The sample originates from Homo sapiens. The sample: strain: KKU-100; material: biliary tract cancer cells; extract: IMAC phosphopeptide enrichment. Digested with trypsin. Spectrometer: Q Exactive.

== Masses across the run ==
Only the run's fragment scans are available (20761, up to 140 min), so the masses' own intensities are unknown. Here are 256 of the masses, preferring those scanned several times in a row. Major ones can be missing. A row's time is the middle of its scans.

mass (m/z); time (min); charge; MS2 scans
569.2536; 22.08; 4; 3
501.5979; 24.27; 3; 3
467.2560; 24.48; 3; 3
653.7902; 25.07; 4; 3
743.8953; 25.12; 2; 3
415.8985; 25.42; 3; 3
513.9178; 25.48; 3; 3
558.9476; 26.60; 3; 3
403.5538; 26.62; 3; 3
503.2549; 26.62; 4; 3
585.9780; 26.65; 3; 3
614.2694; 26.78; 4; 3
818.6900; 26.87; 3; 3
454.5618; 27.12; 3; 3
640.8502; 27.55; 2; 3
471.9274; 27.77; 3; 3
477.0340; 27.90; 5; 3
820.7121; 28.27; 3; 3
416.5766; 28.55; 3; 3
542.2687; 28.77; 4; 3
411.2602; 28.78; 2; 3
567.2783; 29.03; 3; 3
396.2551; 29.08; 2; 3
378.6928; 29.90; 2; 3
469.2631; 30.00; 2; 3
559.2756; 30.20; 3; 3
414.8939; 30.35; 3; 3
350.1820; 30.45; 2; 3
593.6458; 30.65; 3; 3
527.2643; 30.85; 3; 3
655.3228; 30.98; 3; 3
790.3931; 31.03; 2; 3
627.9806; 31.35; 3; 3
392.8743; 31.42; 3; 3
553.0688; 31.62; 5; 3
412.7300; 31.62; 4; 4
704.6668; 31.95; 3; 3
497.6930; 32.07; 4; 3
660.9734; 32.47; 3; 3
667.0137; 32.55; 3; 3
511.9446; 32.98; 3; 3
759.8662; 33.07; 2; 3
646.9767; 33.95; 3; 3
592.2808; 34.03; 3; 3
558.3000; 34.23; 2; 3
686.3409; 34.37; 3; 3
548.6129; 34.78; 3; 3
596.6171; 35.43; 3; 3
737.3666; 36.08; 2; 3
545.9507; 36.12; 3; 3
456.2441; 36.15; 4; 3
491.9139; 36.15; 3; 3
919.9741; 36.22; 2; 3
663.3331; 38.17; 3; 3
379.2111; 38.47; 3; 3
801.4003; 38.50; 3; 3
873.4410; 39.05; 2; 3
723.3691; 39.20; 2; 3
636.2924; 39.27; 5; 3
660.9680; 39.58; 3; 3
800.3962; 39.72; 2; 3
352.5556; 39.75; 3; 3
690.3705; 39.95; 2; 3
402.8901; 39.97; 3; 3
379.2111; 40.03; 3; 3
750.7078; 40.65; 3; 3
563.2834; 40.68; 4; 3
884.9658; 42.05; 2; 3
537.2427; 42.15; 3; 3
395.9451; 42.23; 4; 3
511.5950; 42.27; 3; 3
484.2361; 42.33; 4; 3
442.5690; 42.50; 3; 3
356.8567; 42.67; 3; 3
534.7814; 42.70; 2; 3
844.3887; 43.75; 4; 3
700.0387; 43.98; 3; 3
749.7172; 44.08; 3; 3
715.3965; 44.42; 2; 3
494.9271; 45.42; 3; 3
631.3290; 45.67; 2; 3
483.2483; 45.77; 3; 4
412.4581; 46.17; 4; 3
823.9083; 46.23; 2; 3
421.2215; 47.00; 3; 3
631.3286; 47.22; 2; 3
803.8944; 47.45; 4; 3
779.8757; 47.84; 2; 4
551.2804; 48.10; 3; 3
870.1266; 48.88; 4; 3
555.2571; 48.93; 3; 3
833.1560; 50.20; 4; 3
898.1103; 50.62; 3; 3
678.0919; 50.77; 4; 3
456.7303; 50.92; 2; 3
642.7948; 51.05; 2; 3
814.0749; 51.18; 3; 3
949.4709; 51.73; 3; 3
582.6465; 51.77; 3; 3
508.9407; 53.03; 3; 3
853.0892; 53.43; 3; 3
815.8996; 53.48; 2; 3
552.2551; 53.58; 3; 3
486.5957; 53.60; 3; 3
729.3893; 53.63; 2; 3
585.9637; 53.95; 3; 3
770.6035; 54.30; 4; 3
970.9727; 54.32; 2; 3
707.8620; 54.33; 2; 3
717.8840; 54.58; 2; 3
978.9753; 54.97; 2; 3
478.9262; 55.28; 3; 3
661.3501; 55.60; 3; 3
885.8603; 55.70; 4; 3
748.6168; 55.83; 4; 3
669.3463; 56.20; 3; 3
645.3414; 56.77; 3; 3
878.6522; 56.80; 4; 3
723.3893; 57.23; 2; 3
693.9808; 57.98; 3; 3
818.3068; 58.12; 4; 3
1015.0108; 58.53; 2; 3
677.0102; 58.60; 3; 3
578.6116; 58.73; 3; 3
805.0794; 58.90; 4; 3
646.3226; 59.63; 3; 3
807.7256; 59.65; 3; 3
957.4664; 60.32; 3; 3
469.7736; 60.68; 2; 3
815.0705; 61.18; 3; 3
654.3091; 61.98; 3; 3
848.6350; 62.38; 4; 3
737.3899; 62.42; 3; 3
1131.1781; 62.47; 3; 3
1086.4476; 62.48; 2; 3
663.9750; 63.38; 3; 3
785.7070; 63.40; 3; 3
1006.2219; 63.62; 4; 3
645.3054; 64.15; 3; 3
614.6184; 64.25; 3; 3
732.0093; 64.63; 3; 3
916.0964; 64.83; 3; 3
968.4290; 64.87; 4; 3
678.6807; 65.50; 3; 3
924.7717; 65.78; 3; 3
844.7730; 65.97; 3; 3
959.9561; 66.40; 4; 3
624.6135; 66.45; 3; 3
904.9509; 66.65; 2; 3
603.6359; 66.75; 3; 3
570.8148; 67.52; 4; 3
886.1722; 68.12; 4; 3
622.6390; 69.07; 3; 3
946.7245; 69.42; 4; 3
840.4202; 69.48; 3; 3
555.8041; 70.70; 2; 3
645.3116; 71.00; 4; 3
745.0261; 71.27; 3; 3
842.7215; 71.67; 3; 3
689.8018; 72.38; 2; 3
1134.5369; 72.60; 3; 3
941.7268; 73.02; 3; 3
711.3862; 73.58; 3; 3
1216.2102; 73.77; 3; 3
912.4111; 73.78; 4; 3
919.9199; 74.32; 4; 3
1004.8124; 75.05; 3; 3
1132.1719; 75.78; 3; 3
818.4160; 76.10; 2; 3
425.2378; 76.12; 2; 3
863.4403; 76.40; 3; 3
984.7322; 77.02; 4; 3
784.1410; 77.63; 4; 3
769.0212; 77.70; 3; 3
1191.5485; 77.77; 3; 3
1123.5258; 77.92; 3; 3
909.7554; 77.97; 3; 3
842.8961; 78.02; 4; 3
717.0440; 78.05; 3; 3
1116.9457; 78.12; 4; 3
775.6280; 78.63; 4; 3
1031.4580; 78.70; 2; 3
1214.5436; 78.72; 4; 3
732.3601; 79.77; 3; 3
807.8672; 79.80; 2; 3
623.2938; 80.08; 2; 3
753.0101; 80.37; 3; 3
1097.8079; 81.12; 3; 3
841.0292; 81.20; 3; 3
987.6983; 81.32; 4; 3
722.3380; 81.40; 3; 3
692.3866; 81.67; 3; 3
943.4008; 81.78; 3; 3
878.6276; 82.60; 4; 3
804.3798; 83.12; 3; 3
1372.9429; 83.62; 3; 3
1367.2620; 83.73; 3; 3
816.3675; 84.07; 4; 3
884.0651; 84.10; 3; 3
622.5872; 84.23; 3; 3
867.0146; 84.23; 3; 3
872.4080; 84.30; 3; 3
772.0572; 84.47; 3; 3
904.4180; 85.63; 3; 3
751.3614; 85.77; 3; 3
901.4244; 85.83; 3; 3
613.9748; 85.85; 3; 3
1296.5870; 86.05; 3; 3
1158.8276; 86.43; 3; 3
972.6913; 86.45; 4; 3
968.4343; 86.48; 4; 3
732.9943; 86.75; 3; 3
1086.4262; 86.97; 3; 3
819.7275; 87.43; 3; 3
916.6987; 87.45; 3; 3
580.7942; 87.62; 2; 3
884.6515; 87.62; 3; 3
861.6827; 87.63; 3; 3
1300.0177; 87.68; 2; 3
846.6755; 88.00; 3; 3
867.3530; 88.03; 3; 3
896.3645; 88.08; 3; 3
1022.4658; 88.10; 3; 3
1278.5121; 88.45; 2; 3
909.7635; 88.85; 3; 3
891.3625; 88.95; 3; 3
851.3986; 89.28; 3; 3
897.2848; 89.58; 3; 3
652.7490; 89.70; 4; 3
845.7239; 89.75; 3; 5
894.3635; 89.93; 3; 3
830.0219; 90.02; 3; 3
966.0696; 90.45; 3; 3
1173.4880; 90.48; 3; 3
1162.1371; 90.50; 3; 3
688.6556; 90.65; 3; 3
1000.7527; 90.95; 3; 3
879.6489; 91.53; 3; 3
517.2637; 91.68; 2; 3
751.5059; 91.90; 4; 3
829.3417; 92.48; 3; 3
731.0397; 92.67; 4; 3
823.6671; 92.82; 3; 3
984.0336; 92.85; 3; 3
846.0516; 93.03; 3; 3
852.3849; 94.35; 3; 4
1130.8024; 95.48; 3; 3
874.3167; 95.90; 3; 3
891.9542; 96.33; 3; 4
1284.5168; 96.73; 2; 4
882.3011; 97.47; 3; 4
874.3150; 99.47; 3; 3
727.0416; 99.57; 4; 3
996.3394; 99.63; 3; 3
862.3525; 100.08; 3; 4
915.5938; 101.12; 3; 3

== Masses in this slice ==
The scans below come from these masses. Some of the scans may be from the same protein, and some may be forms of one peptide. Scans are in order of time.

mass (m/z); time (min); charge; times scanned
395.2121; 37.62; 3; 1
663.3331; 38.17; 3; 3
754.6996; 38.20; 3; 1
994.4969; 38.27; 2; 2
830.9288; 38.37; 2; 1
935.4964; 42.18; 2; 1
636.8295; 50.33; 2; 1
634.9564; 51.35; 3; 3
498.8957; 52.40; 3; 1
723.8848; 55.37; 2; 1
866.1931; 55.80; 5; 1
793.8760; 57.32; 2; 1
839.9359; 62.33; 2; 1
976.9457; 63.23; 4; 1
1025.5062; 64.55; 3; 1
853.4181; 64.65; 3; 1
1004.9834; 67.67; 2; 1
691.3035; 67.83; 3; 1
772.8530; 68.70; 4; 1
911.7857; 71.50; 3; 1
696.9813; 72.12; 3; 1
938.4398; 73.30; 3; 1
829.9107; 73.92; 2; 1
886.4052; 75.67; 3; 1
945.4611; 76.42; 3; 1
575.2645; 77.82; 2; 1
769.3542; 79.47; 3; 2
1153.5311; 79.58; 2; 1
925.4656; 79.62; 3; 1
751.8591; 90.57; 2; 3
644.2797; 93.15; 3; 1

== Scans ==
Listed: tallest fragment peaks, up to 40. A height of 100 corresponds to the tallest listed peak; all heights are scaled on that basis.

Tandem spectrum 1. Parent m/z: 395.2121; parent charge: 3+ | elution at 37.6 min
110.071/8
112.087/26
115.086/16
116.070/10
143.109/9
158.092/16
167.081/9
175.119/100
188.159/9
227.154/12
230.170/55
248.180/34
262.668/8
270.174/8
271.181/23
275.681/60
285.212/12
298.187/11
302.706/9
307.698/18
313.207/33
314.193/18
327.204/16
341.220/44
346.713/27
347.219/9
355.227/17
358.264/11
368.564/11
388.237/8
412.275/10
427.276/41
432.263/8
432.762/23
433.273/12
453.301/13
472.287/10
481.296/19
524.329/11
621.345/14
Hits: no confident match

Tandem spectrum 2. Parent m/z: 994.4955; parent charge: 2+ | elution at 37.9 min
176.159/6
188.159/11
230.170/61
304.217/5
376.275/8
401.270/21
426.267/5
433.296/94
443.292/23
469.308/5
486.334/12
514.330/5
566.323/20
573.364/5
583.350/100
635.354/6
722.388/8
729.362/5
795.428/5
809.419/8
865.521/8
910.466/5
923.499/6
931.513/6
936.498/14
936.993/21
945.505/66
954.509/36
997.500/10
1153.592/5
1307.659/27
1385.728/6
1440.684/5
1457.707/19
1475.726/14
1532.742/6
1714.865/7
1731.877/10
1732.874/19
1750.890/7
Hits:
1. [TMT6plex]-GRAS[Phospho]PGGVSTSSSDGK[TMT6plex] (near certain, 99%)
From: Atrophin-1 (ATN1, P54259)
Peaks accounted for: 230.170: cleaved tag, 376.275: y1, 426.267: b2-17, 433.296: y2, 443.292: b2, 486.334: a3, 514.330: b3, 583.350: b4-98, 635.354: y4, 722.388: y5, 729.362: b14-98^2, 809.419: y6, 910.466: y7, 945.505: prec-98^2, 997.500: y8, 1153.592: y10, 1307.659: y12, 1457.707: b14-98

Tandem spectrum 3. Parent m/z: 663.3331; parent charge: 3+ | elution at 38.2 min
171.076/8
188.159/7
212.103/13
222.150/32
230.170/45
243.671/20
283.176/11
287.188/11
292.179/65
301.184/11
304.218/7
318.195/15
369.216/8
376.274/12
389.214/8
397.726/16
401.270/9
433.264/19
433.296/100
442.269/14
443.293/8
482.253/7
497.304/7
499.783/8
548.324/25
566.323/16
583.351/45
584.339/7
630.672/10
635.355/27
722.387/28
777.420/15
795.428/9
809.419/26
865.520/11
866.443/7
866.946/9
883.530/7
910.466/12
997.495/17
The same neutral mass as scan 2, at another charge and at about the same time. Recurring here: that scan's b2, y1, y2, y4, y5, y6, y7 and y8.
Hits:
1. [TMT6plex]-GRAS[Phospho]PGGVSTSSSDGK[TMT6plex] (near certain, 99%)
From: Atrophin-1 (ATN1, P54259)
Peaks accounted for: 212.103: internal PGG, 222.150: b2^2, 230.170: cleaved tag, 287.188: b1, 292.179: b4-98^2, 369.216: b6-98^2, 376.274: y1, 397.726: b7-98^2, 433.296: y2, 443.293: b2, 497.304: b3-17, 548.324: y3, 583.351: b4-98, 630.672: prec-98^3, 635.355: y4, 722.387: y5, 809.419: y6, 910.466: y7, 997.495: y8

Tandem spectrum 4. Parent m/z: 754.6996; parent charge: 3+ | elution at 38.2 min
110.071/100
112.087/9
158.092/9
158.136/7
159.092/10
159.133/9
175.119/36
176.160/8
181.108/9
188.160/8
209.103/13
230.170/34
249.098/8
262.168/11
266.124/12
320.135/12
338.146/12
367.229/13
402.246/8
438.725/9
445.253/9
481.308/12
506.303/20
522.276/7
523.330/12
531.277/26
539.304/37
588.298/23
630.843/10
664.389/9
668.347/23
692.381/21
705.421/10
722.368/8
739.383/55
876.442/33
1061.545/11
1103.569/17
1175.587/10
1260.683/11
Hits:
1. [TMT6plex]-HRWPT[Phospho]GDNIHAEHQVR (near certain, 99%)
From: Pumilio homolog 1 (PUM1, Q14671)
Peaks accounted for: 110.071: H immonium, 112.087: R-17 immonium, 158.092: y1-17, 159.092: W immonium, 175.119: y1, 181.108: internal HA-28, 209.103: internal HA, 230.170: cleaved tag, 262.168: b2^2, 266.124: internal HQ, 320.135: internal HAE-18, 338.146: internal HAE, 367.229: b1, 402.246: y3, 438.725: y7^2, 445.253: b5-98^2, 506.303: b2-17, 522.276: y4-17, 523.330: b2, 531.277: b7-98^2, 539.304: y4, 588.298: b8-98^2, 668.347: y5, 692.381: b3-17, 739.383: y6, 876.442: y7, 1061.545: b7-98, 1103.569: y9, 1175.587: b8-98

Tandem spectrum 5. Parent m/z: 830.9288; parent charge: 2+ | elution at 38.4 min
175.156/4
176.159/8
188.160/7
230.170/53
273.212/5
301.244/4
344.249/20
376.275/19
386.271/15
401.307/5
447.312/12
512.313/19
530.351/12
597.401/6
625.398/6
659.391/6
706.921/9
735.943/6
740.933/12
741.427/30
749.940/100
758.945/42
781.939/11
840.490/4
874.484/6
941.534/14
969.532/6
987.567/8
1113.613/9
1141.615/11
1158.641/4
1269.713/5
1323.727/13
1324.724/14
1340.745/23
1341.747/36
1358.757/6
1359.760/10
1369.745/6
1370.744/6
Hits:
1. [TMT6plex]-RGS[Phospho]LSQEM[Oxidation]AK[TMT6plex] (likely, 80%)
2. [TMT6plex]-RGSLS[Phospho]QEM[Oxidation]AK[TMT6plex] (long shot, 20%)
From: Biorientation of chromosomes in cell division protein 1-like 1 (BOD1L1, Q8NFC6)
Peaks accounted for (top candidate): 230.170: cleaved tag, 376.275: y1, 386.271: b1, 447.312: y2, 512.313: b3-98, 530.351: y3-64, 625.398: b4-98, 659.391: y4-64, 781.939: prec-98^2, 840.490: b6-98, 874.484: y6-64, 969.532: b7-98, 987.567: y7-64

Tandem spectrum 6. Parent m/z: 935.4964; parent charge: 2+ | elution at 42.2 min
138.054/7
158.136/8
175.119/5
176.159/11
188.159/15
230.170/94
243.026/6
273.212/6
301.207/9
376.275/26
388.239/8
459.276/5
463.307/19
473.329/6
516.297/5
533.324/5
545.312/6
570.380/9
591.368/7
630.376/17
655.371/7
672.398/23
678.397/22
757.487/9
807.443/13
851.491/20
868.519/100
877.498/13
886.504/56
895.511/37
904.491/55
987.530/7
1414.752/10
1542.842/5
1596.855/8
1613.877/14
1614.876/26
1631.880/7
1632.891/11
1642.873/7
Hits:
1. [TMT6plex]-ASAGRLT[Phospho]PESQSK[TMT6plex] (near certain, 99%)
From: Synaptojanin-1 (SYNJ1, O43426)
Peaks accounted for: 230.170: cleaved tag, 273.212: a1, 301.207: b1, 376.275: y1, 388.239: b2, 459.276: b3, 463.307: y2, 516.297: b4, 591.368: y3, 655.371: b5-17, 672.398: b5, 678.397: y4, 807.443: y5, 868.519: b7-98, 886.504: prec-98^2, 904.491: y6, 987.530: y7-98

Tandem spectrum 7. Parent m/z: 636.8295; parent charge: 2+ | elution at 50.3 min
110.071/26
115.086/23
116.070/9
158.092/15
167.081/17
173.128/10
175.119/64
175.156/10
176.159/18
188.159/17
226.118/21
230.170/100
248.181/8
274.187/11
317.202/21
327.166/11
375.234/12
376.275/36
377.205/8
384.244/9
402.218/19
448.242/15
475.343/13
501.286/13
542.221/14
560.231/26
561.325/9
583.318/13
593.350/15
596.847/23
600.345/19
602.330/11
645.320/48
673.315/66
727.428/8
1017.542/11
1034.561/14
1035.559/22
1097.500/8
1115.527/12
Hits:
1. [TMT6plex]-SY[Phospho]LPQTVR (near certain, 99%)
From: Interleukin-6 receptor subunit beta (IL6ST, P40189)
Peaks accounted for: 158.092: y1-17, 175.119: y1, 230.170: cleaved tag, 274.187: y2, 317.202: b1, 327.166: internal PQT, 375.234: y3, 542.221: b2-18, 560.231: b2, 583.318: y5-17, 600.345: y5, 645.320: a3, 673.315: b3

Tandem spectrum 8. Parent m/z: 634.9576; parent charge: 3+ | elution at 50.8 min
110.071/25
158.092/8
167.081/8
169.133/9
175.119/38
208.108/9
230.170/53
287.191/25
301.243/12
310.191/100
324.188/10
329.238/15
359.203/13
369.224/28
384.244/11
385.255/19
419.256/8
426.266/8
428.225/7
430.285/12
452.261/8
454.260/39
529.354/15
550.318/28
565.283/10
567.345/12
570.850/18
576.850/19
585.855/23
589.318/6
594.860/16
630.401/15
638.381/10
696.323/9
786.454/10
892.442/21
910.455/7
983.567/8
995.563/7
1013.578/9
Hits:
1. [TMT6plex]-SHIAQWS[Phospho]PHT[Phospho]PPR (near certain, 99%)
From: Interleukin-6 receptor subunit beta (IL6ST, P40189)
Peaks accounted for: 110.071: H immonium, 158.092: y1-17, 175.119: y1, 230.170: cleaved tag, 369.224: y3, 426.266: a2, 452.261: y4-98, 454.260: b2, 567.345: b3, 589.318: y5-98, 638.381: b4

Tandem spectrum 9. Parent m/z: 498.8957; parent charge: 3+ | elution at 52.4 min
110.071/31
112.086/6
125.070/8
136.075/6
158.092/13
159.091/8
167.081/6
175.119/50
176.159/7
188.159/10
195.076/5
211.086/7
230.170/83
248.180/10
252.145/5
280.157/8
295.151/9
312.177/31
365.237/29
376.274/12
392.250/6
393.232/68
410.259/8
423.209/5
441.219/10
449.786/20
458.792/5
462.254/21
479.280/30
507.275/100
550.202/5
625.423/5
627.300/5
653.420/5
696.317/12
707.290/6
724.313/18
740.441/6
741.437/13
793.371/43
Hits:
1. [TMT6plex]-YNPPS[Phospho]WEHR (near certain, 99%)
From: Myotubularin-related protein 5 (SBF1, O95248)
Peaks accounted for: 110.071: H immonium, 112.086: R-17 immonium, 136.075: Y immonium, 158.092: y1-17, 159.091: W immonium, 175.119: y1, 230.170: cleaved tag, 295.151: y2-17, 312.177: y2, 365.237: a1, 393.232: b1, 423.209: y3-18, 441.219: y3, 479.280: a2, 507.275: b2, 627.300: y4, 696.317: y5-98, 793.371: y6-98

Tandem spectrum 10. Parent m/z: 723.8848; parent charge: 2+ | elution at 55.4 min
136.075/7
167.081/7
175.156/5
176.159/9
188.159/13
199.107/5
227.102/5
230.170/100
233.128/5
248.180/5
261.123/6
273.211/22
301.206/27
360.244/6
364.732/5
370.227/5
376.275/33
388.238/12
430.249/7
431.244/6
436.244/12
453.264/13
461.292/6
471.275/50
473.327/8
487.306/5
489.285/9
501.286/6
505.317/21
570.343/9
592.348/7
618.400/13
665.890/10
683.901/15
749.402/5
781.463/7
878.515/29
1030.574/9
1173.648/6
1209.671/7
Hits:
1. [TMT6plex]-AST[Phospho]PYIEK[TMT6plex] (very likely, 95%)
From: FAST kinase domain-containing protein 4 (TBRG4, Q969Z0)
Peaks accounted for: 136.075: Y immonium, 230.170: cleaved tag, 233.128: internal PY-28, 261.123: internal PY, 273.211: a1, 301.206: b1, 360.244: a2, 370.227: b2-18, 376.275: y1, 388.238: b2, 431.244: y5-17^2, 471.275: b3-98, 487.306: y2-18, 505.317: y2, 618.400: y3, 781.463: y4, 878.515: y5

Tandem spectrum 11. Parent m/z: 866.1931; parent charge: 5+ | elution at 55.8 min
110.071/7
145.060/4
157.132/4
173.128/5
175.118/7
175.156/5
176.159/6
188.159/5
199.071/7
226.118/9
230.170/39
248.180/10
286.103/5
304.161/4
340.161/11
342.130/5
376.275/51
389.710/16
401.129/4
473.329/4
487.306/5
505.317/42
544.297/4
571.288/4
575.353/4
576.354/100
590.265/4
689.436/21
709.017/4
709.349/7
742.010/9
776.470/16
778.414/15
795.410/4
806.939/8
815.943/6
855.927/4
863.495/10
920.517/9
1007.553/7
Hits:
1. [TMT6plex]-HERGS[Phospho]PS[Phospho]HSK[TMT6plex]SPAYTPQNLDS[Phospho]ESESGSSIAEK[TMT6plex] (long shot, 15%)
2. [TMT6plex]-HERGS[Phospho]PS[Phospho]HSK[TMT6plex]SPAYTPQNLDSES[Phospho]ESGSSIAEK[TMT6plex] (long shot, 15%)
3. [TMT6plex]-HERGS[Phospho]PSHSK[TMT6plex]S[Phospho]PAYTPQNLDS[Phospho]ESESGSSIAEK[TMT6plex] (long shot, 10%)
4. [TMT6plex]-HERGS[Phospho]PSHSK[TMT6plex]SPAYT[Phospho]PQNLDS[Phospho]ESESGSSIAEK[TMT6plex] (long shot, 10%)
From: Mediator of RNA polymerase II transcription subunit 1 (MED1, Q15648), if the peptide is right
Peaks accounted for (top candidate): 110.071: H immonium, 145.060: internal SG, 226.118: internal PQ, 230.170: cleaved tag, 340.161: internal PQN, 376.275: y1, 389.710: b5-98^2, 487.306: y2-18, 505.317: y2, 576.354: y3, 590.265: b8-98^2, 689.436: y4, 776.470: y5, 778.414: b5-98, 855.927: b11-98^2, 863.495: y6, 920.517: y7, 1007.553: y8

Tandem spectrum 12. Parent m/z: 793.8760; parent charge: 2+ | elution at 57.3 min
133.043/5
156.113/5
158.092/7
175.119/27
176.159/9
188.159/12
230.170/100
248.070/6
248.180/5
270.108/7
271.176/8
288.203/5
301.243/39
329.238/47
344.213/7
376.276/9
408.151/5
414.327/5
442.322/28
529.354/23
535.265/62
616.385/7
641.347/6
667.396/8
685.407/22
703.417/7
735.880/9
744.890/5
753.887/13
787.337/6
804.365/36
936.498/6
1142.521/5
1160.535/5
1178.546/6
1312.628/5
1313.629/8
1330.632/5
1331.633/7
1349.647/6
Hits:
1. [TMT6plex]-VLSSS[Phospho]PGDSC[Carbamidomethyl]LR (near certain, 98%)
From: Pumilio homolog 1 (PUM1, Q14671)
Peaks accounted for: 133.043: C(cam) immonium, 158.092: y1-17, 175.119: y1, 230.170: cleaved tag, 248.070: internal SC[Carbamidomethyl], 270.108: internal PGD, 271.176: y2-17, 288.203: y2, 301.243: a1, 329.238: b1, 414.327: a2, 442.322: b2, 529.354: b3, 535.265: y4, 616.385: b4, 685.407: b5-98, 744.890: prec-98^2, 787.337: y7-17, 804.365: y7, 1160.535: y11-98

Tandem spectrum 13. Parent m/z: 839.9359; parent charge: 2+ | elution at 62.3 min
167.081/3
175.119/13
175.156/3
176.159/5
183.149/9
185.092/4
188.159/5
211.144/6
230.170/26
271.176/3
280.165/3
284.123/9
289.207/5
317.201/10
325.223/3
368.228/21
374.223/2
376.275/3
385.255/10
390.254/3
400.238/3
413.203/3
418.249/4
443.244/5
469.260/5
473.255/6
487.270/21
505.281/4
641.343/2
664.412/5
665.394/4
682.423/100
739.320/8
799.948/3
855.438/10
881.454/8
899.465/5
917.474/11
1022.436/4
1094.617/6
Hits:
1. [TMT6plex]-STS[Phospho]PVTDPSIPIR (very likely, 90%)
2. [TMT6plex]-STSPVT[Phospho]DPSIPIR (long shot, 10%)
From: ETS-related transcription factor Elf-4 (ELF4, Q99607)
Peaks accounted for (top candidate): 167.081: internal PS-18, 175.119: y1, 183.149: internal IP-28, 185.092: internal PS, 211.144: internal IP, 230.170: cleaved tag, 271.176: y2-17, 289.207: a1, 317.201: b1, 368.228: y3-17, 385.255: y3, 390.254: a2, 400.238: b2-18, 413.203: internal PVTD, 418.249: b2, 487.270: b3-98, 664.412: y6-18, 665.394: y6-17, 682.423: y6, 899.465: b7-98, 1094.617: y10

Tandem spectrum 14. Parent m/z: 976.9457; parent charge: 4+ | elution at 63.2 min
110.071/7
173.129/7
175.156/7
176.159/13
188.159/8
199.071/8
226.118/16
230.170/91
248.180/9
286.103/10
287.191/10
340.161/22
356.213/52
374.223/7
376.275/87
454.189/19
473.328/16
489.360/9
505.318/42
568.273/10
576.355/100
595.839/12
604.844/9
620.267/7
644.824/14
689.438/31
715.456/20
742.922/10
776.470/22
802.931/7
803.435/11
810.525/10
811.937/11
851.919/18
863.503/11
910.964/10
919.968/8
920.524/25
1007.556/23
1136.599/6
Hits:
1. [TMT6plex]-GS[Phospho]PSHSK[TMT6plex]S[Phospho]PAYT[Phospho]PQNLDSESESGSSIAEK[TMT6plex] (toss-up, 40%)
2. [TMT6plex]-GS[Phospho]PSHSK[TMT6plex]S[Phospho]PAYTPQNLDS[Phospho]ESESGSSIAEK[TMT6plex] (long shot, 10%)
3. [TMT6plex]-GS[Phospho]PSHSK[TMT6plex]S[Phospho]PAYTPQNLDSES[Phospho]ESGSSIAEK[TMT6plex] (long shot, 10%)
4. [TMT6plex]-GS[Phospho]PSHSK[TMT6plex]S[Phospho]PAY[Phospho]TPQNLDSESESGSSIAEK[TMT6plex] (long shot, 10%)
From: Mediator of RNA polymerase II transcription subunit 1 (MED1, Q15648), if the peptide is right
Peaks accounted for (top candidate): 110.071: H immonium, 226.118: internal PQ, 230.170: cleaved tag, 287.191: b1, 340.161: internal PQN, 356.213: b2-98, 376.275: y1, 454.189: b2, 505.318: y2, 568.273: internal PQNLD, 576.355: y3, 620.267: b4-18, 644.824: b8-98^2, 689.438: y4, 776.470: y5, 863.503: y6, 920.524: y7, 1007.556: y8, 1136.599: y9

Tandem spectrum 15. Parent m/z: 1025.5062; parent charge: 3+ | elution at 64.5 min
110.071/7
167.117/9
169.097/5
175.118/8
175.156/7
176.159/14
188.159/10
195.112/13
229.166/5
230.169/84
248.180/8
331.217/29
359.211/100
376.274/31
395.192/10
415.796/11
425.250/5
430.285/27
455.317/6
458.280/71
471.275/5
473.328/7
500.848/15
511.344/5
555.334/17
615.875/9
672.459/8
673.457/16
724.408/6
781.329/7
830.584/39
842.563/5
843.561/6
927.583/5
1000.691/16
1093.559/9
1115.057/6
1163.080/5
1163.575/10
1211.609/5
Hits:
1. [TMT6plex]-EVPPPPAEES[Phospho]EEEDDDGLPK[TMT6plex]K[TMT6plex] (very likely, 90%)
From: Anthrax toxin receptor 1 (ANTXR1, Q9H6X2)
Peaks accounted for: 167.117: internal PP-28, 169.097: internal PA, 195.112: internal PP, 230.169: cleaved tag, 331.217: a1, 359.211: b1, 376.274: y1, 395.192: internal PPAE, 415.796: y3^2, 430.285: a2, 455.317: internal PK[TMT6plex], 458.280: b2, 500.848: y5^2, 555.334: b3, 615.875: y7^2, 830.584: y3, 1000.691: y5, 1163.080: y17-98^2, 1163.575: y17-98^2 iso1, 1211.609: y18-98^2

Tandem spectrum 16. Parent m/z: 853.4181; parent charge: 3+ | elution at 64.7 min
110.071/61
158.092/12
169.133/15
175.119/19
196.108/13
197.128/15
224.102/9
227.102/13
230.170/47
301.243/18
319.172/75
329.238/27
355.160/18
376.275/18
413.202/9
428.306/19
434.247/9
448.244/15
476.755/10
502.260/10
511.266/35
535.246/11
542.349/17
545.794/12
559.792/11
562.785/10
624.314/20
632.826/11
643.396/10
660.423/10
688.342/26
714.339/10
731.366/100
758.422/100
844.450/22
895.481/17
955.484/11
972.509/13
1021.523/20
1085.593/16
Hits:
1. [TMT6plex]-VVNTDHGS[Phospho]PEQLQIPVTDSGR (near certain, 99%)
From: Splicing regulator SDE2 (SDE2, Q6IQ49)
Peaks accounted for: 110.071: H immonium, 158.092: y1-17, 169.133: internal PV-28, 175.119: y1, 197.128: internal PV, 227.102: internal PE, 230.170: cleaved tag, 301.243: a1, 319.172: y3, 329.238: b1, 355.160: internal PEQ, 413.202: internal PVTD, 428.306: b2, 448.244: b6^2, 476.755: b7^2, 511.266: b8-98^2, 535.246: y5, 542.349: b3, 559.792: b9-98^2, 624.314: b10-98^2, 643.396: b4, 688.342: b11-98^2, 714.339: y7-17, 731.366: y7, 758.422: b5, 844.450: y8, 895.481: b6, 955.484: y9-17, 972.509: y9, 1021.523: b8-98, 1085.593: y10

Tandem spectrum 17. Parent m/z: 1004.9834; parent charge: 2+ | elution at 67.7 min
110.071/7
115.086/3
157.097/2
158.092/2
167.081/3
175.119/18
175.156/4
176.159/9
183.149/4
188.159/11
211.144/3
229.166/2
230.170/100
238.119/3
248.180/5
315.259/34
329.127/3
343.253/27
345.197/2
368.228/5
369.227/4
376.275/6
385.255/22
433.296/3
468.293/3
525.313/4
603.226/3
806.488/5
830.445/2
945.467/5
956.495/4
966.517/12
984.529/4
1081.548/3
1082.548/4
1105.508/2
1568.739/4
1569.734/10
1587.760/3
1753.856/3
Hits:
1. [TMT6plex]-LPSTSDDC[Carbamidomethyl]PAIGT[Phospho]PLR (near certain, 99%)
From: Mediator of RNA polymerase II transcription subunit 1 (MED1, Q15648)
Peaks accounted for: 158.092: y1-17, 175.119: y1, 183.149: internal PL-28, 211.144: internal PL, 230.170: cleaved tag, 315.259: a1, 329.127: internal C[Carbamidomethyl]PA, 343.253: b1, 368.228: y3-17, 385.255: y3, 468.293: y4-98, 525.313: y5-98, 603.226: internal PSTSDD, 806.488: y8-98, 830.445: b6, 945.467: b7, 966.517: y9-98, 1081.548: y10-98, 1105.508: b8, 1568.739: y15-98

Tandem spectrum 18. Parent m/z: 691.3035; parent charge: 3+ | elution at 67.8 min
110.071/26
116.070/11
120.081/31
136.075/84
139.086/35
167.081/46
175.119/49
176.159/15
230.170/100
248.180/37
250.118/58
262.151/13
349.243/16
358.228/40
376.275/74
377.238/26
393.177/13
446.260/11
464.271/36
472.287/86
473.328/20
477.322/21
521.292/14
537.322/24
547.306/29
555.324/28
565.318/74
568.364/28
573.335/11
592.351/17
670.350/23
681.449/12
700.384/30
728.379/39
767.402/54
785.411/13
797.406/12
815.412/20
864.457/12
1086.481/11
Hits:
1. [TMT6plex]-FSTYSQS[Phospho]PPDT[Phospho]PSLR (near certain, 98%)
From: Rho family-interacting cell polarization regulator 1 (RIPOR1, Q6ZS17)
Peaks accounted for: 120.081: F immonium, 136.075: Y immonium, 175.119: y1, 230.170: cleaved tag, 349.243: a1, 377.238: b1, 446.260: b2-18, 464.271: b2, 472.287: y4, 537.322: a3, 547.306: b3-18, 555.324: y5-98, 565.318: b3, 670.350: y6-98, 700.384: a4, 728.379: b4, 767.402: y7-98, 797.406: b5-18, 815.412: b5, 864.457: y8-98

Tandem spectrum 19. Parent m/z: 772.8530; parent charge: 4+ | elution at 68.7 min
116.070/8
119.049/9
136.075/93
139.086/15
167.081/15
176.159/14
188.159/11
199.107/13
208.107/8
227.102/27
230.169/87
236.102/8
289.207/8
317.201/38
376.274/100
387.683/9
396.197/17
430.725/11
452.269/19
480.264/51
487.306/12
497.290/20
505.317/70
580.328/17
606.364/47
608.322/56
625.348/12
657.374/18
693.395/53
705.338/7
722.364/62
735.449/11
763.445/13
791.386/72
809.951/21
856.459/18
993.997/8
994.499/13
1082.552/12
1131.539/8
Hits:
1. [TMT6plex]-SYQNS[Phospho]PSS[Phospho]DDGIRPLPEYSTEK[TMT6plex] (toss-up, 50%)
2. [TMT6plex]-SYQNS[Phospho]PS[Phospho]SDDGIRPLPEYSTEK[TMT6plex] (toss-up, 45%)
From: Mediator of RNA polymerase II transcription subunit 1 (MED1, Q15648)
Peaks accounted for (top candidate): 136.075: Y immonium, 199.107: internal PE-28, 227.102: internal PE, 230.169: cleaved tag, 289.207: a1, 317.201: b1, 376.274: y1, 452.269: a2, 480.264: b2, 487.306: y2-18, 505.317: y2, 580.328: a3, 606.364: y3, 608.322: b3, 693.395: y4, 705.338: b4-17, 722.364: b4, 791.386: b5-98, 809.951: y12^2, 856.459: y5, 1082.552: y7

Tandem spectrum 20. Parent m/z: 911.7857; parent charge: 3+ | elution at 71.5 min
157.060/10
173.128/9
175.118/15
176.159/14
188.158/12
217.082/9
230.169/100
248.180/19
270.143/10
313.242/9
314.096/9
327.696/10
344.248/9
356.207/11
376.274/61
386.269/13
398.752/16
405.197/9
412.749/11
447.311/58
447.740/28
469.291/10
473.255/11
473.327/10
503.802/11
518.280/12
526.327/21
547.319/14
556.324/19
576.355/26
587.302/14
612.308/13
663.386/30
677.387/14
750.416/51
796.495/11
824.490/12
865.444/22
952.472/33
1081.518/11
Hits:
1. [TMT6plex]-RAS[Phospho]QGLLSSIENSESDSSEAK[TMT6plex] (near certain, 99%)
From: Telomere-associated protein RIF1 (RIF1, Q5UIP0)
Peaks accounted for: 217.082: internal SE, 230.169: cleaved tag, 327.696: b4-98^2, 356.207: b5-98^2, 376.274: y1, 386.269: b1, 405.197: b5^2, 412.749: b6-98^2, 447.311: y2, 469.291: b7-98^2, 518.280: b7^2, 526.327: b3-98, 556.324: b9-98^2, 576.355: y3, 663.386: y4, 677.387: b11-98^2, 750.416: y5, 824.490: b6-98, 865.444: y6, 952.472: y7, 1081.518: y8

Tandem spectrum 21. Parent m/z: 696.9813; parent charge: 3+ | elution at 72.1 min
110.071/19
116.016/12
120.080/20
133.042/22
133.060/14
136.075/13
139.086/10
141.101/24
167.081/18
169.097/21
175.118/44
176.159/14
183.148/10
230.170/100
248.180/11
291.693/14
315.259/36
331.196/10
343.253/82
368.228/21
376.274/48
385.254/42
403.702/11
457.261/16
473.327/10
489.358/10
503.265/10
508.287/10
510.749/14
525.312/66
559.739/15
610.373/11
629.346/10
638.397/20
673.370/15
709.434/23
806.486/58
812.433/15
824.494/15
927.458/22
Hits:
1. [TMT6plex]-LPSTS[Phospho]DDC[Carbamidomethyl]PAIGT[Phospho]PLR (toss-up, 40%)
2. [TMT6plex]-LPS[Phospho]TSDDC[Carbamidomethyl]PAIGT[Phospho]PLR (long shot, 35%)
3. [TMT6plex]-LPST[Phospho]SDDC[Carbamidomethyl]PAIGT[Phospho]PLR (long shot, 20%)
From: Mediator of RNA polymerase II transcription subunit 1 (MED1, Q15648)
Peaks accounted for (top candidate): 133.042: C(cam) immonium, 141.101: internal PA-28, 169.097: internal PA, 175.118: y1, 230.170: cleaved tag, 315.259: a1, 343.253: b1, 368.228: y3-17, 385.254: y3, 525.312: y5-98, 610.373: b4-18, 638.397: y6-98, 709.434: y7-98, 806.486: y8-98, 812.433: b6-98, 927.458: b7-98

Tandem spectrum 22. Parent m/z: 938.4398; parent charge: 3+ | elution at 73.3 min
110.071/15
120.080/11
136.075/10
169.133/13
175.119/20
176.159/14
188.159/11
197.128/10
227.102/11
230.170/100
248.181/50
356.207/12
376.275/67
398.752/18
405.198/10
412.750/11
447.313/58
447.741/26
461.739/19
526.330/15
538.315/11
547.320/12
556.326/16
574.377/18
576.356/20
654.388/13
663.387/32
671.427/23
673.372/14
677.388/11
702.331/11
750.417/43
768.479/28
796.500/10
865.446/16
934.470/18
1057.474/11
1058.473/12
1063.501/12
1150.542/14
Relative to scan 20, this peptide measures about 79.96 Da heavier. The peaks in common include that scan's b5^2, y1, y2, y3, y4, y5 and y6.
Hits:
1. [TMT6plex]-RAS[Phospho]QGLLSSIENSES[Phospho]DSSEAK[TMT6plex] (very likely, 90%)
2. [TMT6plex]-RAS[Phospho]QGLLSSIENS[Phospho]ESDSSEAK[TMT6plex] (long shot, 5%)
From: Telomere-associated protein RIF1 (RIF1, Q5UIP0)
Peaks accounted for (top candidate): 230.170: cleaved tag, 356.207: b5-98^2, 376.275: y1, 405.198: b5^2, 412.750: b6-98^2, 447.313: y2, 461.739: b6^2, 526.330: b3-98, 556.326: b9-98^2, 576.356: y3, 654.388: b4-98, 663.387: y4, 677.388: b11-98^2, 750.417: y5, 865.446: y6, 934.470: y7-98, 1063.501: y8-98, 1150.542: y9-98

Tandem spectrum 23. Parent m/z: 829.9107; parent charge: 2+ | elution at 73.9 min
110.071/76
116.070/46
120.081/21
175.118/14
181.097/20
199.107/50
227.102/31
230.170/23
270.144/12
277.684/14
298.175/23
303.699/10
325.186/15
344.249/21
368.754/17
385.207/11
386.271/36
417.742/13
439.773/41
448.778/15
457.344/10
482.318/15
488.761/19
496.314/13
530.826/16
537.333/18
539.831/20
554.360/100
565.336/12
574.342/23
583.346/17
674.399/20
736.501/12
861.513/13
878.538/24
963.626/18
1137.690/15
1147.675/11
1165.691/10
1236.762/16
Hits:
1. [TMT6plex]-RVS[Phospho]PLNLSSVT[Phospho]P (near certain, 99%)
From: Cell division cycle protein 23 homolog (CDC23, Q9UJX2)
Peaks accounted for: 116.070: y1, 199.107: y2-98, 230.170: cleaved tag, 298.175: y3-98, 325.186: internal PLN, 385.207: y4-98, 386.271: b1, 439.773: b6-98^2, 457.344: a2, 488.761: b6^2, 496.314: b7-98^2, 539.831: b8-98^2, 554.360: b3-98, 583.346: b9-98^2, 878.538: b6-98, 1165.691: b9-98

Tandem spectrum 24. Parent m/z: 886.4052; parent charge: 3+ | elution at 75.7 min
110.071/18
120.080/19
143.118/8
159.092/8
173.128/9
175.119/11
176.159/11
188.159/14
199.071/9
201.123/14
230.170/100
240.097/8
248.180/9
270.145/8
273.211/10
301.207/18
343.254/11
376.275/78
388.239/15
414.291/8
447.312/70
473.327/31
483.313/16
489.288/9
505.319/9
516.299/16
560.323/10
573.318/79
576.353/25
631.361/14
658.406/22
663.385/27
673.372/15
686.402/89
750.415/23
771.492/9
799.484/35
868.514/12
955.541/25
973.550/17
Compared with scan 20, this peptide measures about 76.14 Da lighter. The peaks in common include that scan's y1, y2, y3, y4 and y5.
Hits:
1. [TMT6plex]-ASQGLLSSIENS[Phospho]ES[Phospho]DSSEAK[TMT6plex] (likely, 75%)
2. [TMT6plex]-ASQGLLS[Phospho]SIENSES[Phospho]DSSEAK[TMT6plex] (long shot, 10%)
3. [TMT6plex]-ASQGLLS[Phospho]SIENS[Phospho]ESDSSEAK[TMT6plex] (long shot, 5%)
From: Telomere-associated protein RIF1 (RIF1, Q5UIP0)
Peaks accounted for (top candidate): 173.128: internal LS-28, 201.123: internal LS, 230.170: cleaved tag, 273.211: a1, 301.207: b1, 376.275: y1, 388.239: b2, 447.312: y2, 516.299: b3, 573.318: b4, 576.353: y3, 658.406: a5, 663.385: y4, 686.402: b5, 750.415: y5, 771.492: a6, 799.484: b6, 868.514: b7-18, 955.541: b8-18, 973.550: b8

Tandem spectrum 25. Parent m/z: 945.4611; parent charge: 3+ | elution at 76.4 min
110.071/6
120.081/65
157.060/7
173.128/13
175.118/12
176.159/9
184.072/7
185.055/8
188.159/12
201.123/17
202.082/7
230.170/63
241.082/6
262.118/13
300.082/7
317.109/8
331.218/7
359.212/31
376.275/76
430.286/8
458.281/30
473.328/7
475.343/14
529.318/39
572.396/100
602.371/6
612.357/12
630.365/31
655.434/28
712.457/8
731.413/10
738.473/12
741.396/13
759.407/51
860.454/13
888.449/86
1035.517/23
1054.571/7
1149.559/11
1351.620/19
Hits:
1. [TMT6plex]-EVATEEFNSDISLSDNTT[Phospho]PVK[TMT6plex] (very likely, 95%)
From: Telomere-associated protein RIF1 (RIF1, Q5UIP0)
Peaks accounted for: 120.081: F immonium, 173.128: internal IS-28, 184.072: internal NS-18, 201.123: internal IS, 202.082: internal NS, 230.170: cleaved tag, 262.118: internal FN, 317.109: internal NSD, 331.218: a1, 359.212: b1, 376.275: y1, 430.286: a2, 458.281: b2, 475.343: y2, 529.318: b3, 572.396: y3, 602.371: a4, 612.357: b4-18, 630.365: b4, 655.434: y4-98, 731.413: a5, 741.396: b5-18, 759.407: b5, 860.454: a6, 888.449: b6, 1035.517: b7, 1149.559: b8, 1351.620: b10

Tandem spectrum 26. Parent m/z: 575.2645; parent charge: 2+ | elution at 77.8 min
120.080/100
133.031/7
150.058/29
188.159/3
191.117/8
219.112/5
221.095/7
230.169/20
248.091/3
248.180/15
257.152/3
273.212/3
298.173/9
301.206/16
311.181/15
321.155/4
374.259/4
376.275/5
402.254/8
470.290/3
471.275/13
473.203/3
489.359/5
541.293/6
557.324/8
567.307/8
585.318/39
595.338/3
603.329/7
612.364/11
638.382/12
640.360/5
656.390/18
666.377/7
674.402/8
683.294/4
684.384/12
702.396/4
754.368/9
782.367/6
Hits:
1. [TMT6plex]-ATS[Phospho]NVFAM (near certain, 98%)
From: Myosin regulatory light polypeptide 9 (MYL9, P24844) (or a close relative)
Peaks accounted for: 120.080: F immonium, 150.058: y1, 191.117: internal FA-28, 219.112: internal FA, 221.095: y2, 230.169: cleaved tag, 273.212: a1, 301.206: b1, 374.259: a2, 402.254: b2, 471.275: b3-98, 585.318: b4-98, 683.294: b4, 684.384: b5-98, 754.368: a5, 782.367: b5

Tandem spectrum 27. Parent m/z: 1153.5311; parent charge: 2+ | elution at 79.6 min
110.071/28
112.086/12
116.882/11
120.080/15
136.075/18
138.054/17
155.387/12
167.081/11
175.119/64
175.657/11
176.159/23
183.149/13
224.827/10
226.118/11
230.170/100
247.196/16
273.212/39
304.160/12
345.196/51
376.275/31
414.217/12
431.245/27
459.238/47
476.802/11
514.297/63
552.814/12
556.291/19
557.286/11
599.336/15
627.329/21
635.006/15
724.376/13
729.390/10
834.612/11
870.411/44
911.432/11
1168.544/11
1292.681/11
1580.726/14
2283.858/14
Hits:
1. [TMT6plex]-DNPAQDFSTLYGSS[Phospho]PLER (toss-up, 50%)
2. [TMT6plex]-DNPAQDFS[Phospho]TLYGSSPLER (long shot, 20%)
3. [TMT6plex]-DNPAQDFST[Phospho]LYGSSPLER (long shot, 10%)
4. [TMT6plex]-DNPAQDFSTLYGS[Phospho]SPLER (long shot, 5%)
From: Mediator of RNA polymerase II transcription subunit 1 (MED1, Q15648)
Peaks accounted for (top candidate): 112.086: R-17 immonium, 120.080: F immonium, 136.075: Y immonium, 175.119: y1, 230.170: cleaved tag, 304.160: y2, 345.196: b1, 431.245: a2, 459.238: b2, 514.297: y4, 556.291: b3, 599.336: a4, 627.329: b4, 870.411: b6

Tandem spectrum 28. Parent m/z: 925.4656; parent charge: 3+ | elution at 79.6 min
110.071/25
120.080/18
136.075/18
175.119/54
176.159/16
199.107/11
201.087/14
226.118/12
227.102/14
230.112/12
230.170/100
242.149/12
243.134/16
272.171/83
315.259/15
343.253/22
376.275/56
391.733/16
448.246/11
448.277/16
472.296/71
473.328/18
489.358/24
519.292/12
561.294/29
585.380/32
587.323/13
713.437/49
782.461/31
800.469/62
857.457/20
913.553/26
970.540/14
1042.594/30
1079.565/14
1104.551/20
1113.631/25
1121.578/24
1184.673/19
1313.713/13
Hits:
1. [TMT6plex]-LELQSLEAAEIEPEAQAQRS[Phospho]PR (near certain, 99%)
From: Serine/threonine-protein kinase 11-interacting protein (STK11IP, Q8N1F8)
Peaks accounted for: 175.119: y1, 199.107: internal EP-28, 201.087: internal EA, 227.102: internal EP, 230.170: cleaved tag, 242.149: internal LQ, 243.134: internal EL, 272.171: y2, 315.259: a1, 343.253: b1, 448.246: y8-98^2, 472.296: b2, 561.294: y10-98^2, 585.380: b3, 713.437: b4, 782.461: b5-18, 800.469: b5, 913.553: b6, 1042.594: b7, 1113.631: b8, 1121.578: y10-98, 1184.673: b9, 1313.713: b10

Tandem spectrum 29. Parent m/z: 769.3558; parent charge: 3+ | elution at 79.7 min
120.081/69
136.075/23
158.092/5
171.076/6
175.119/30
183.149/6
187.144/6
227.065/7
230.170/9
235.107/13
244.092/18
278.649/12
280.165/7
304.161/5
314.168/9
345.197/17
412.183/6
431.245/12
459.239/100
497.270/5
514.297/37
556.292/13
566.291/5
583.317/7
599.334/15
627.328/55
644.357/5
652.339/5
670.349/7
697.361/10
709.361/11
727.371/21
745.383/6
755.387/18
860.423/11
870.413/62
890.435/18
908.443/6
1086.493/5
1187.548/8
Hits:
1. [TMT6plex]-DNPAQDFSTLYGSS[Phospho]PLER (very likely, 90%)
From: Mediator of RNA polymerase II transcription subunit 1 (MED1, Q15648)
Peaks accounted for: 120.081: F immonium, 136.075: Y immonium, 158.092: y1-17, 175.119: y1, 230.170: cleaved tag, 235.107: internal FS, 244.092: internal QD, 304.161: y2, 345.197: b1, 412.183: internal PAQD, 431.245: a2, 459.239: b2, 497.270: y4-17, 514.297: y4, 556.292: b3, 583.317: y5-98, 599.334: a4, 627.328: b4, 670.349: y6-98, 727.371: y7-98, 755.387: b5, 870.413: b6, 890.435: y8-98, 1187.548: b9-18

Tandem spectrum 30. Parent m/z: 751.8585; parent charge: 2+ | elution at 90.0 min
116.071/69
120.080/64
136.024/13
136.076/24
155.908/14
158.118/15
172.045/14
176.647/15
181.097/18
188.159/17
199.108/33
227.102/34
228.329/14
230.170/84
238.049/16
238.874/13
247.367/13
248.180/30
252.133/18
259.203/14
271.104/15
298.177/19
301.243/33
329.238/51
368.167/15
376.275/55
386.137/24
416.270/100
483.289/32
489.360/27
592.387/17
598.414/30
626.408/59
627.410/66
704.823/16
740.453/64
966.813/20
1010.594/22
Hits:
1. [TMT6plex]-VSPLNLS[Phospho]SVT[Phospho]P (toss-up, 55%)
2. [TMT6plex]-VSPLNLSS[Phospho]VT[Phospho]P (long shot, 35%)
3. [TMT6plex]-VSPLNLS[Phospho]S[Phospho]VTP (long shot, 5%)
From: Cell division cycle protein 23 homolog (CDC23, Q9UJX2)
Peaks accounted for (top candidate): 116.071: y1, 199.108: y2-98, 230.170: cleaved tag, 298.177: y3-98, 301.243: a1, 329.238: b1, 416.270: b2, 598.414: a4, 626.408: b4, 740.453: b5

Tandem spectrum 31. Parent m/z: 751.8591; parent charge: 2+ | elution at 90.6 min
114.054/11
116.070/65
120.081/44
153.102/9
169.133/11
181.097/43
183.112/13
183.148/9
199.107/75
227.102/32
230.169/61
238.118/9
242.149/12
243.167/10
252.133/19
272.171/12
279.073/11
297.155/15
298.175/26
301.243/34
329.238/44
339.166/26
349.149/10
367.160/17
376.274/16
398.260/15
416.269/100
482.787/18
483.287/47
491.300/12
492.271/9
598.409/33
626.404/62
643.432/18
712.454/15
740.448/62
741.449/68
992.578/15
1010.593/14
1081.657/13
Hits:
1. [TMT6plex]-VSPLNLS[Phospho]SVT[Phospho]P (likely, 70%)
2. [TMT6plex]-VSPLNLSS[Phospho]VT[Phospho]P (long shot, 30%)
From: Cell division cycle protein 23 homolog (CDC23, Q9UJX2)
Peaks accounted for (top candidate): 116.070: y1, 199.107: y2-98, 230.169: cleaved tag, 279.073: y2-18, 298.175: y3-98, 301.243: a1, 329.238: b1, 398.260: b2-18, 416.269: b2, 598.409: a4, 626.404: b4, 712.454: a5, 740.448: b5

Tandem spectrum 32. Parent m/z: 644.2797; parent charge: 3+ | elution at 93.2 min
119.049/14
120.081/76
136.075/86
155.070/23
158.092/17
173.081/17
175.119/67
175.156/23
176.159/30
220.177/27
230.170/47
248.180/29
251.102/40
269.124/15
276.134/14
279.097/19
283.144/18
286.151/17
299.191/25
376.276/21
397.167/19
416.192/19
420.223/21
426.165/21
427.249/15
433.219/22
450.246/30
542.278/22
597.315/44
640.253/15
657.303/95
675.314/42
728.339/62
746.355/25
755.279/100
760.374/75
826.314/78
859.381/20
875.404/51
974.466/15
Hits:
1. [TMT6plex]-S[Phospho]QDDAMVDYFFQR (near certain, 99%)
From: Pumilio homolog 1 (PUM1, Q14671)
Peaks accounted for: 120.081: F immonium, 136.075: Y immonium, 158.092: y1-17, 175.119: y1, 230.170: cleaved tag, 251.102: internal DY-28, 276.134: internal FQ, 279.097: internal DY, 286.151: y2-17, 397.167: b1, 426.165: internal DYF, 427.249: b2-98, 433.219: y3-17, 450.246: y3, 542.278: b3-98, 597.315: y4, 640.253: b3, 657.303: b4-98, 728.339: b5-98, 755.279: b4, 760.374: y5, 826.314: b5, 859.381: b6-98, 875.404: y6, 974.466: y7

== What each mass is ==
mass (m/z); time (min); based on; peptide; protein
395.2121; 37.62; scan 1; unknown; -
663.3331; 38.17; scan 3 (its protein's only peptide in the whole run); [TMT6plex]-GRAS[Phospho]PGGVSTSSSDGK[TMT6plex]; ATN1 (rests on one peptide)
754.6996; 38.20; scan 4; [TMT6plex]-HRWPT[Phospho]GDNIHAEHQVR; PUM1
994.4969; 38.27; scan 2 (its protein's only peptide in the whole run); [TMT6plex]-GRAS[Phospho]PGGVSTSSSDGK[TMT6plex]; ATN1 (rests on one peptide)
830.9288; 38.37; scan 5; [TMT6plex]-RGS[Phospho]LSQEM[Oxidation]AK[TMT6plex] (site uncertain); BOD1L1
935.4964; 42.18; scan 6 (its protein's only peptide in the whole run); [TMT6plex]-ASAGRLT[Phospho]PESQSK[TMT6plex]; SYNJ1 (rests on one peptide)
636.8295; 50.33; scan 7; [TMT6plex]-SY[Phospho]LPQTVR; IL6ST
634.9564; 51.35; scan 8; [TMT6plex]-SHIAQWS[Phospho]PHT[Phospho]PPR; IL6ST
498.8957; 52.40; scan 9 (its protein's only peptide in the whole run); [TMT6plex]-YNPPS[Phospho]WEHR; SBF1 (rests on one peptide)
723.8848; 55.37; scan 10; [TMT6plex]-AST[Phospho]PYIEK[TMT6plex]; TBRG4
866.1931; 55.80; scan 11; [TMT6plex]-HERGS[Phospho]PS[Phospho]HSK[TMT6plex]SPAYTPQNLDS[Phospho]ESESGSSIAEK[TMT6plex] (only a guess); MED1, if the peptide is right
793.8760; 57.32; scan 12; [TMT6plex]-VLSSS[Phospho]PGDSC[Carbamidomethyl]LR; PUM1
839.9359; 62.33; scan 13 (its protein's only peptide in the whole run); [TMT6plex]-STS[Phospho]PVTDPSIPIR (site uncertain); ELF4 (rests on one peptide)
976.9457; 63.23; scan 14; [TMT6plex]-GS[Phospho]PSHSK[TMT6plex]S[Phospho]PAYT[Phospho]PQNLDSESESGSSIAEK[TMT6plex] (only a guess); MED1, if the peptide is right
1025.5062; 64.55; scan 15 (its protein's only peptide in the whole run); [TMT6plex]-EVPPPPAEES[Phospho]EEEDDDGLPK[TMT6plex]K[TMT6plex]; ANTXR1 (rests on one peptide)
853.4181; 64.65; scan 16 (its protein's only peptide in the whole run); [TMT6plex]-VVNTDHGS[Phospho]PEQLQIPVTDSGR; SDE2 (rests on one peptide)
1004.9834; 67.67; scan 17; [TMT6plex]-LPSTSDDC[Carbamidomethyl]PAIGT[Phospho]PLR; MED1
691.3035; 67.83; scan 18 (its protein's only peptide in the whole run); [TMT6plex]-FSTYSQS[Phospho]PPDT[Phospho]PSLR; RIPOR1 (rests on one peptide)
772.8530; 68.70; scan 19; [TMT6plex]-SYQNS[Phospho]PSS[Phospho]DDGIRPLPEYSTEK[TMT6plex] (site uncertain); MED1
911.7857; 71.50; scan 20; [TMT6plex]-RAS[Phospho]QGLLSSIENSESDSSEAK[TMT6plex]; RIF1
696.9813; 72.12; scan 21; [TMT6plex]-LPSTS[Phospho]DDC[Carbamidomethyl]PAIGT[Phospho]PLR (site uncertain); MED1
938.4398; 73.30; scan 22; [TMT6plex]-RAS[Phospho]QGLLSSIENSES[Phospho]DSSEAK[TMT6plex] (site uncertain); RIF1
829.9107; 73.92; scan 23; [TMT6plex]-RVS[Phospho]PLNLSSVT[Phospho]P; CDC23
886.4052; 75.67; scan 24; [TMT6plex]-ASQGLLSSIENS[Phospho]ES[Phospho]DSSEAK[TMT6plex] (site uncertain); RIF1
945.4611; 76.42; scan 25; [TMT6plex]-EVATEEFNSDISLSDNTT[Phospho]PVK[TMT6plex]; RIF1
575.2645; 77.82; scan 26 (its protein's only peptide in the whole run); [TMT6plex]-ATS[Phospho]NVFAM; MYL9 (or a close relative) (rests on one peptide)
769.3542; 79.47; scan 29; [TMT6plex]-DNPAQDFSTLYGSS[Phospho]PLER; MED1
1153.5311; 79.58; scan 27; [TMT6plex]-DNPAQDFSTLYGSS[Phospho]PLER (site uncertain); MED1
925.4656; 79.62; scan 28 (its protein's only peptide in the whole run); [TMT6plex]-LELQSLEAAEIEPEAQAQRS[Phospho]PR; STK11IP (rests on one peptide)
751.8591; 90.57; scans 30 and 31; [TMT6plex]-VSPLNLS[Phospho]SVT[Phospho]P (site uncertain); CDC23
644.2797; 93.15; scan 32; [TMT6plex]-S[Phospho]QDDAMVDYFFQR; PUM1

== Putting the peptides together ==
- Scans 4, 12 and 32: 3 peptides of Pumilio homolog 1 (PUM1, Q14671). These scans cover residues 75-87, 108-123 and 225-236 of its 1186 residues.
- Scans 7 and 8: 2 peptides of Interleukin-6 receptor subunit beta (IL6ST, P40189). These scans cover residues 661-673 and 904-911 of its 918 residues.
- Scans 17, 19, 21, 27 and 29: 3 peptides of Mediator of RNA polymerase II transcription subunit 1 (MED1, Q15648). These scans cover residues 651-668, 793-808 and 1475-1496 of its 1581 residues. Scans 11 and 14 may belong here too.
- Scans 20, 22, 24 and 25: 3 peptides of Telomere-associated protein RIF1 (RIF1, Q5UIP0). These scans cover residues 1540-1560 and 1963-1983 of its 2472 residues.
- Scans 23, 30 and 31: 2 peptides of Cell division cycle protein 23 homolog (CDC23, Q9UJX2). These scans cover residues 586-597 of its 597 residues.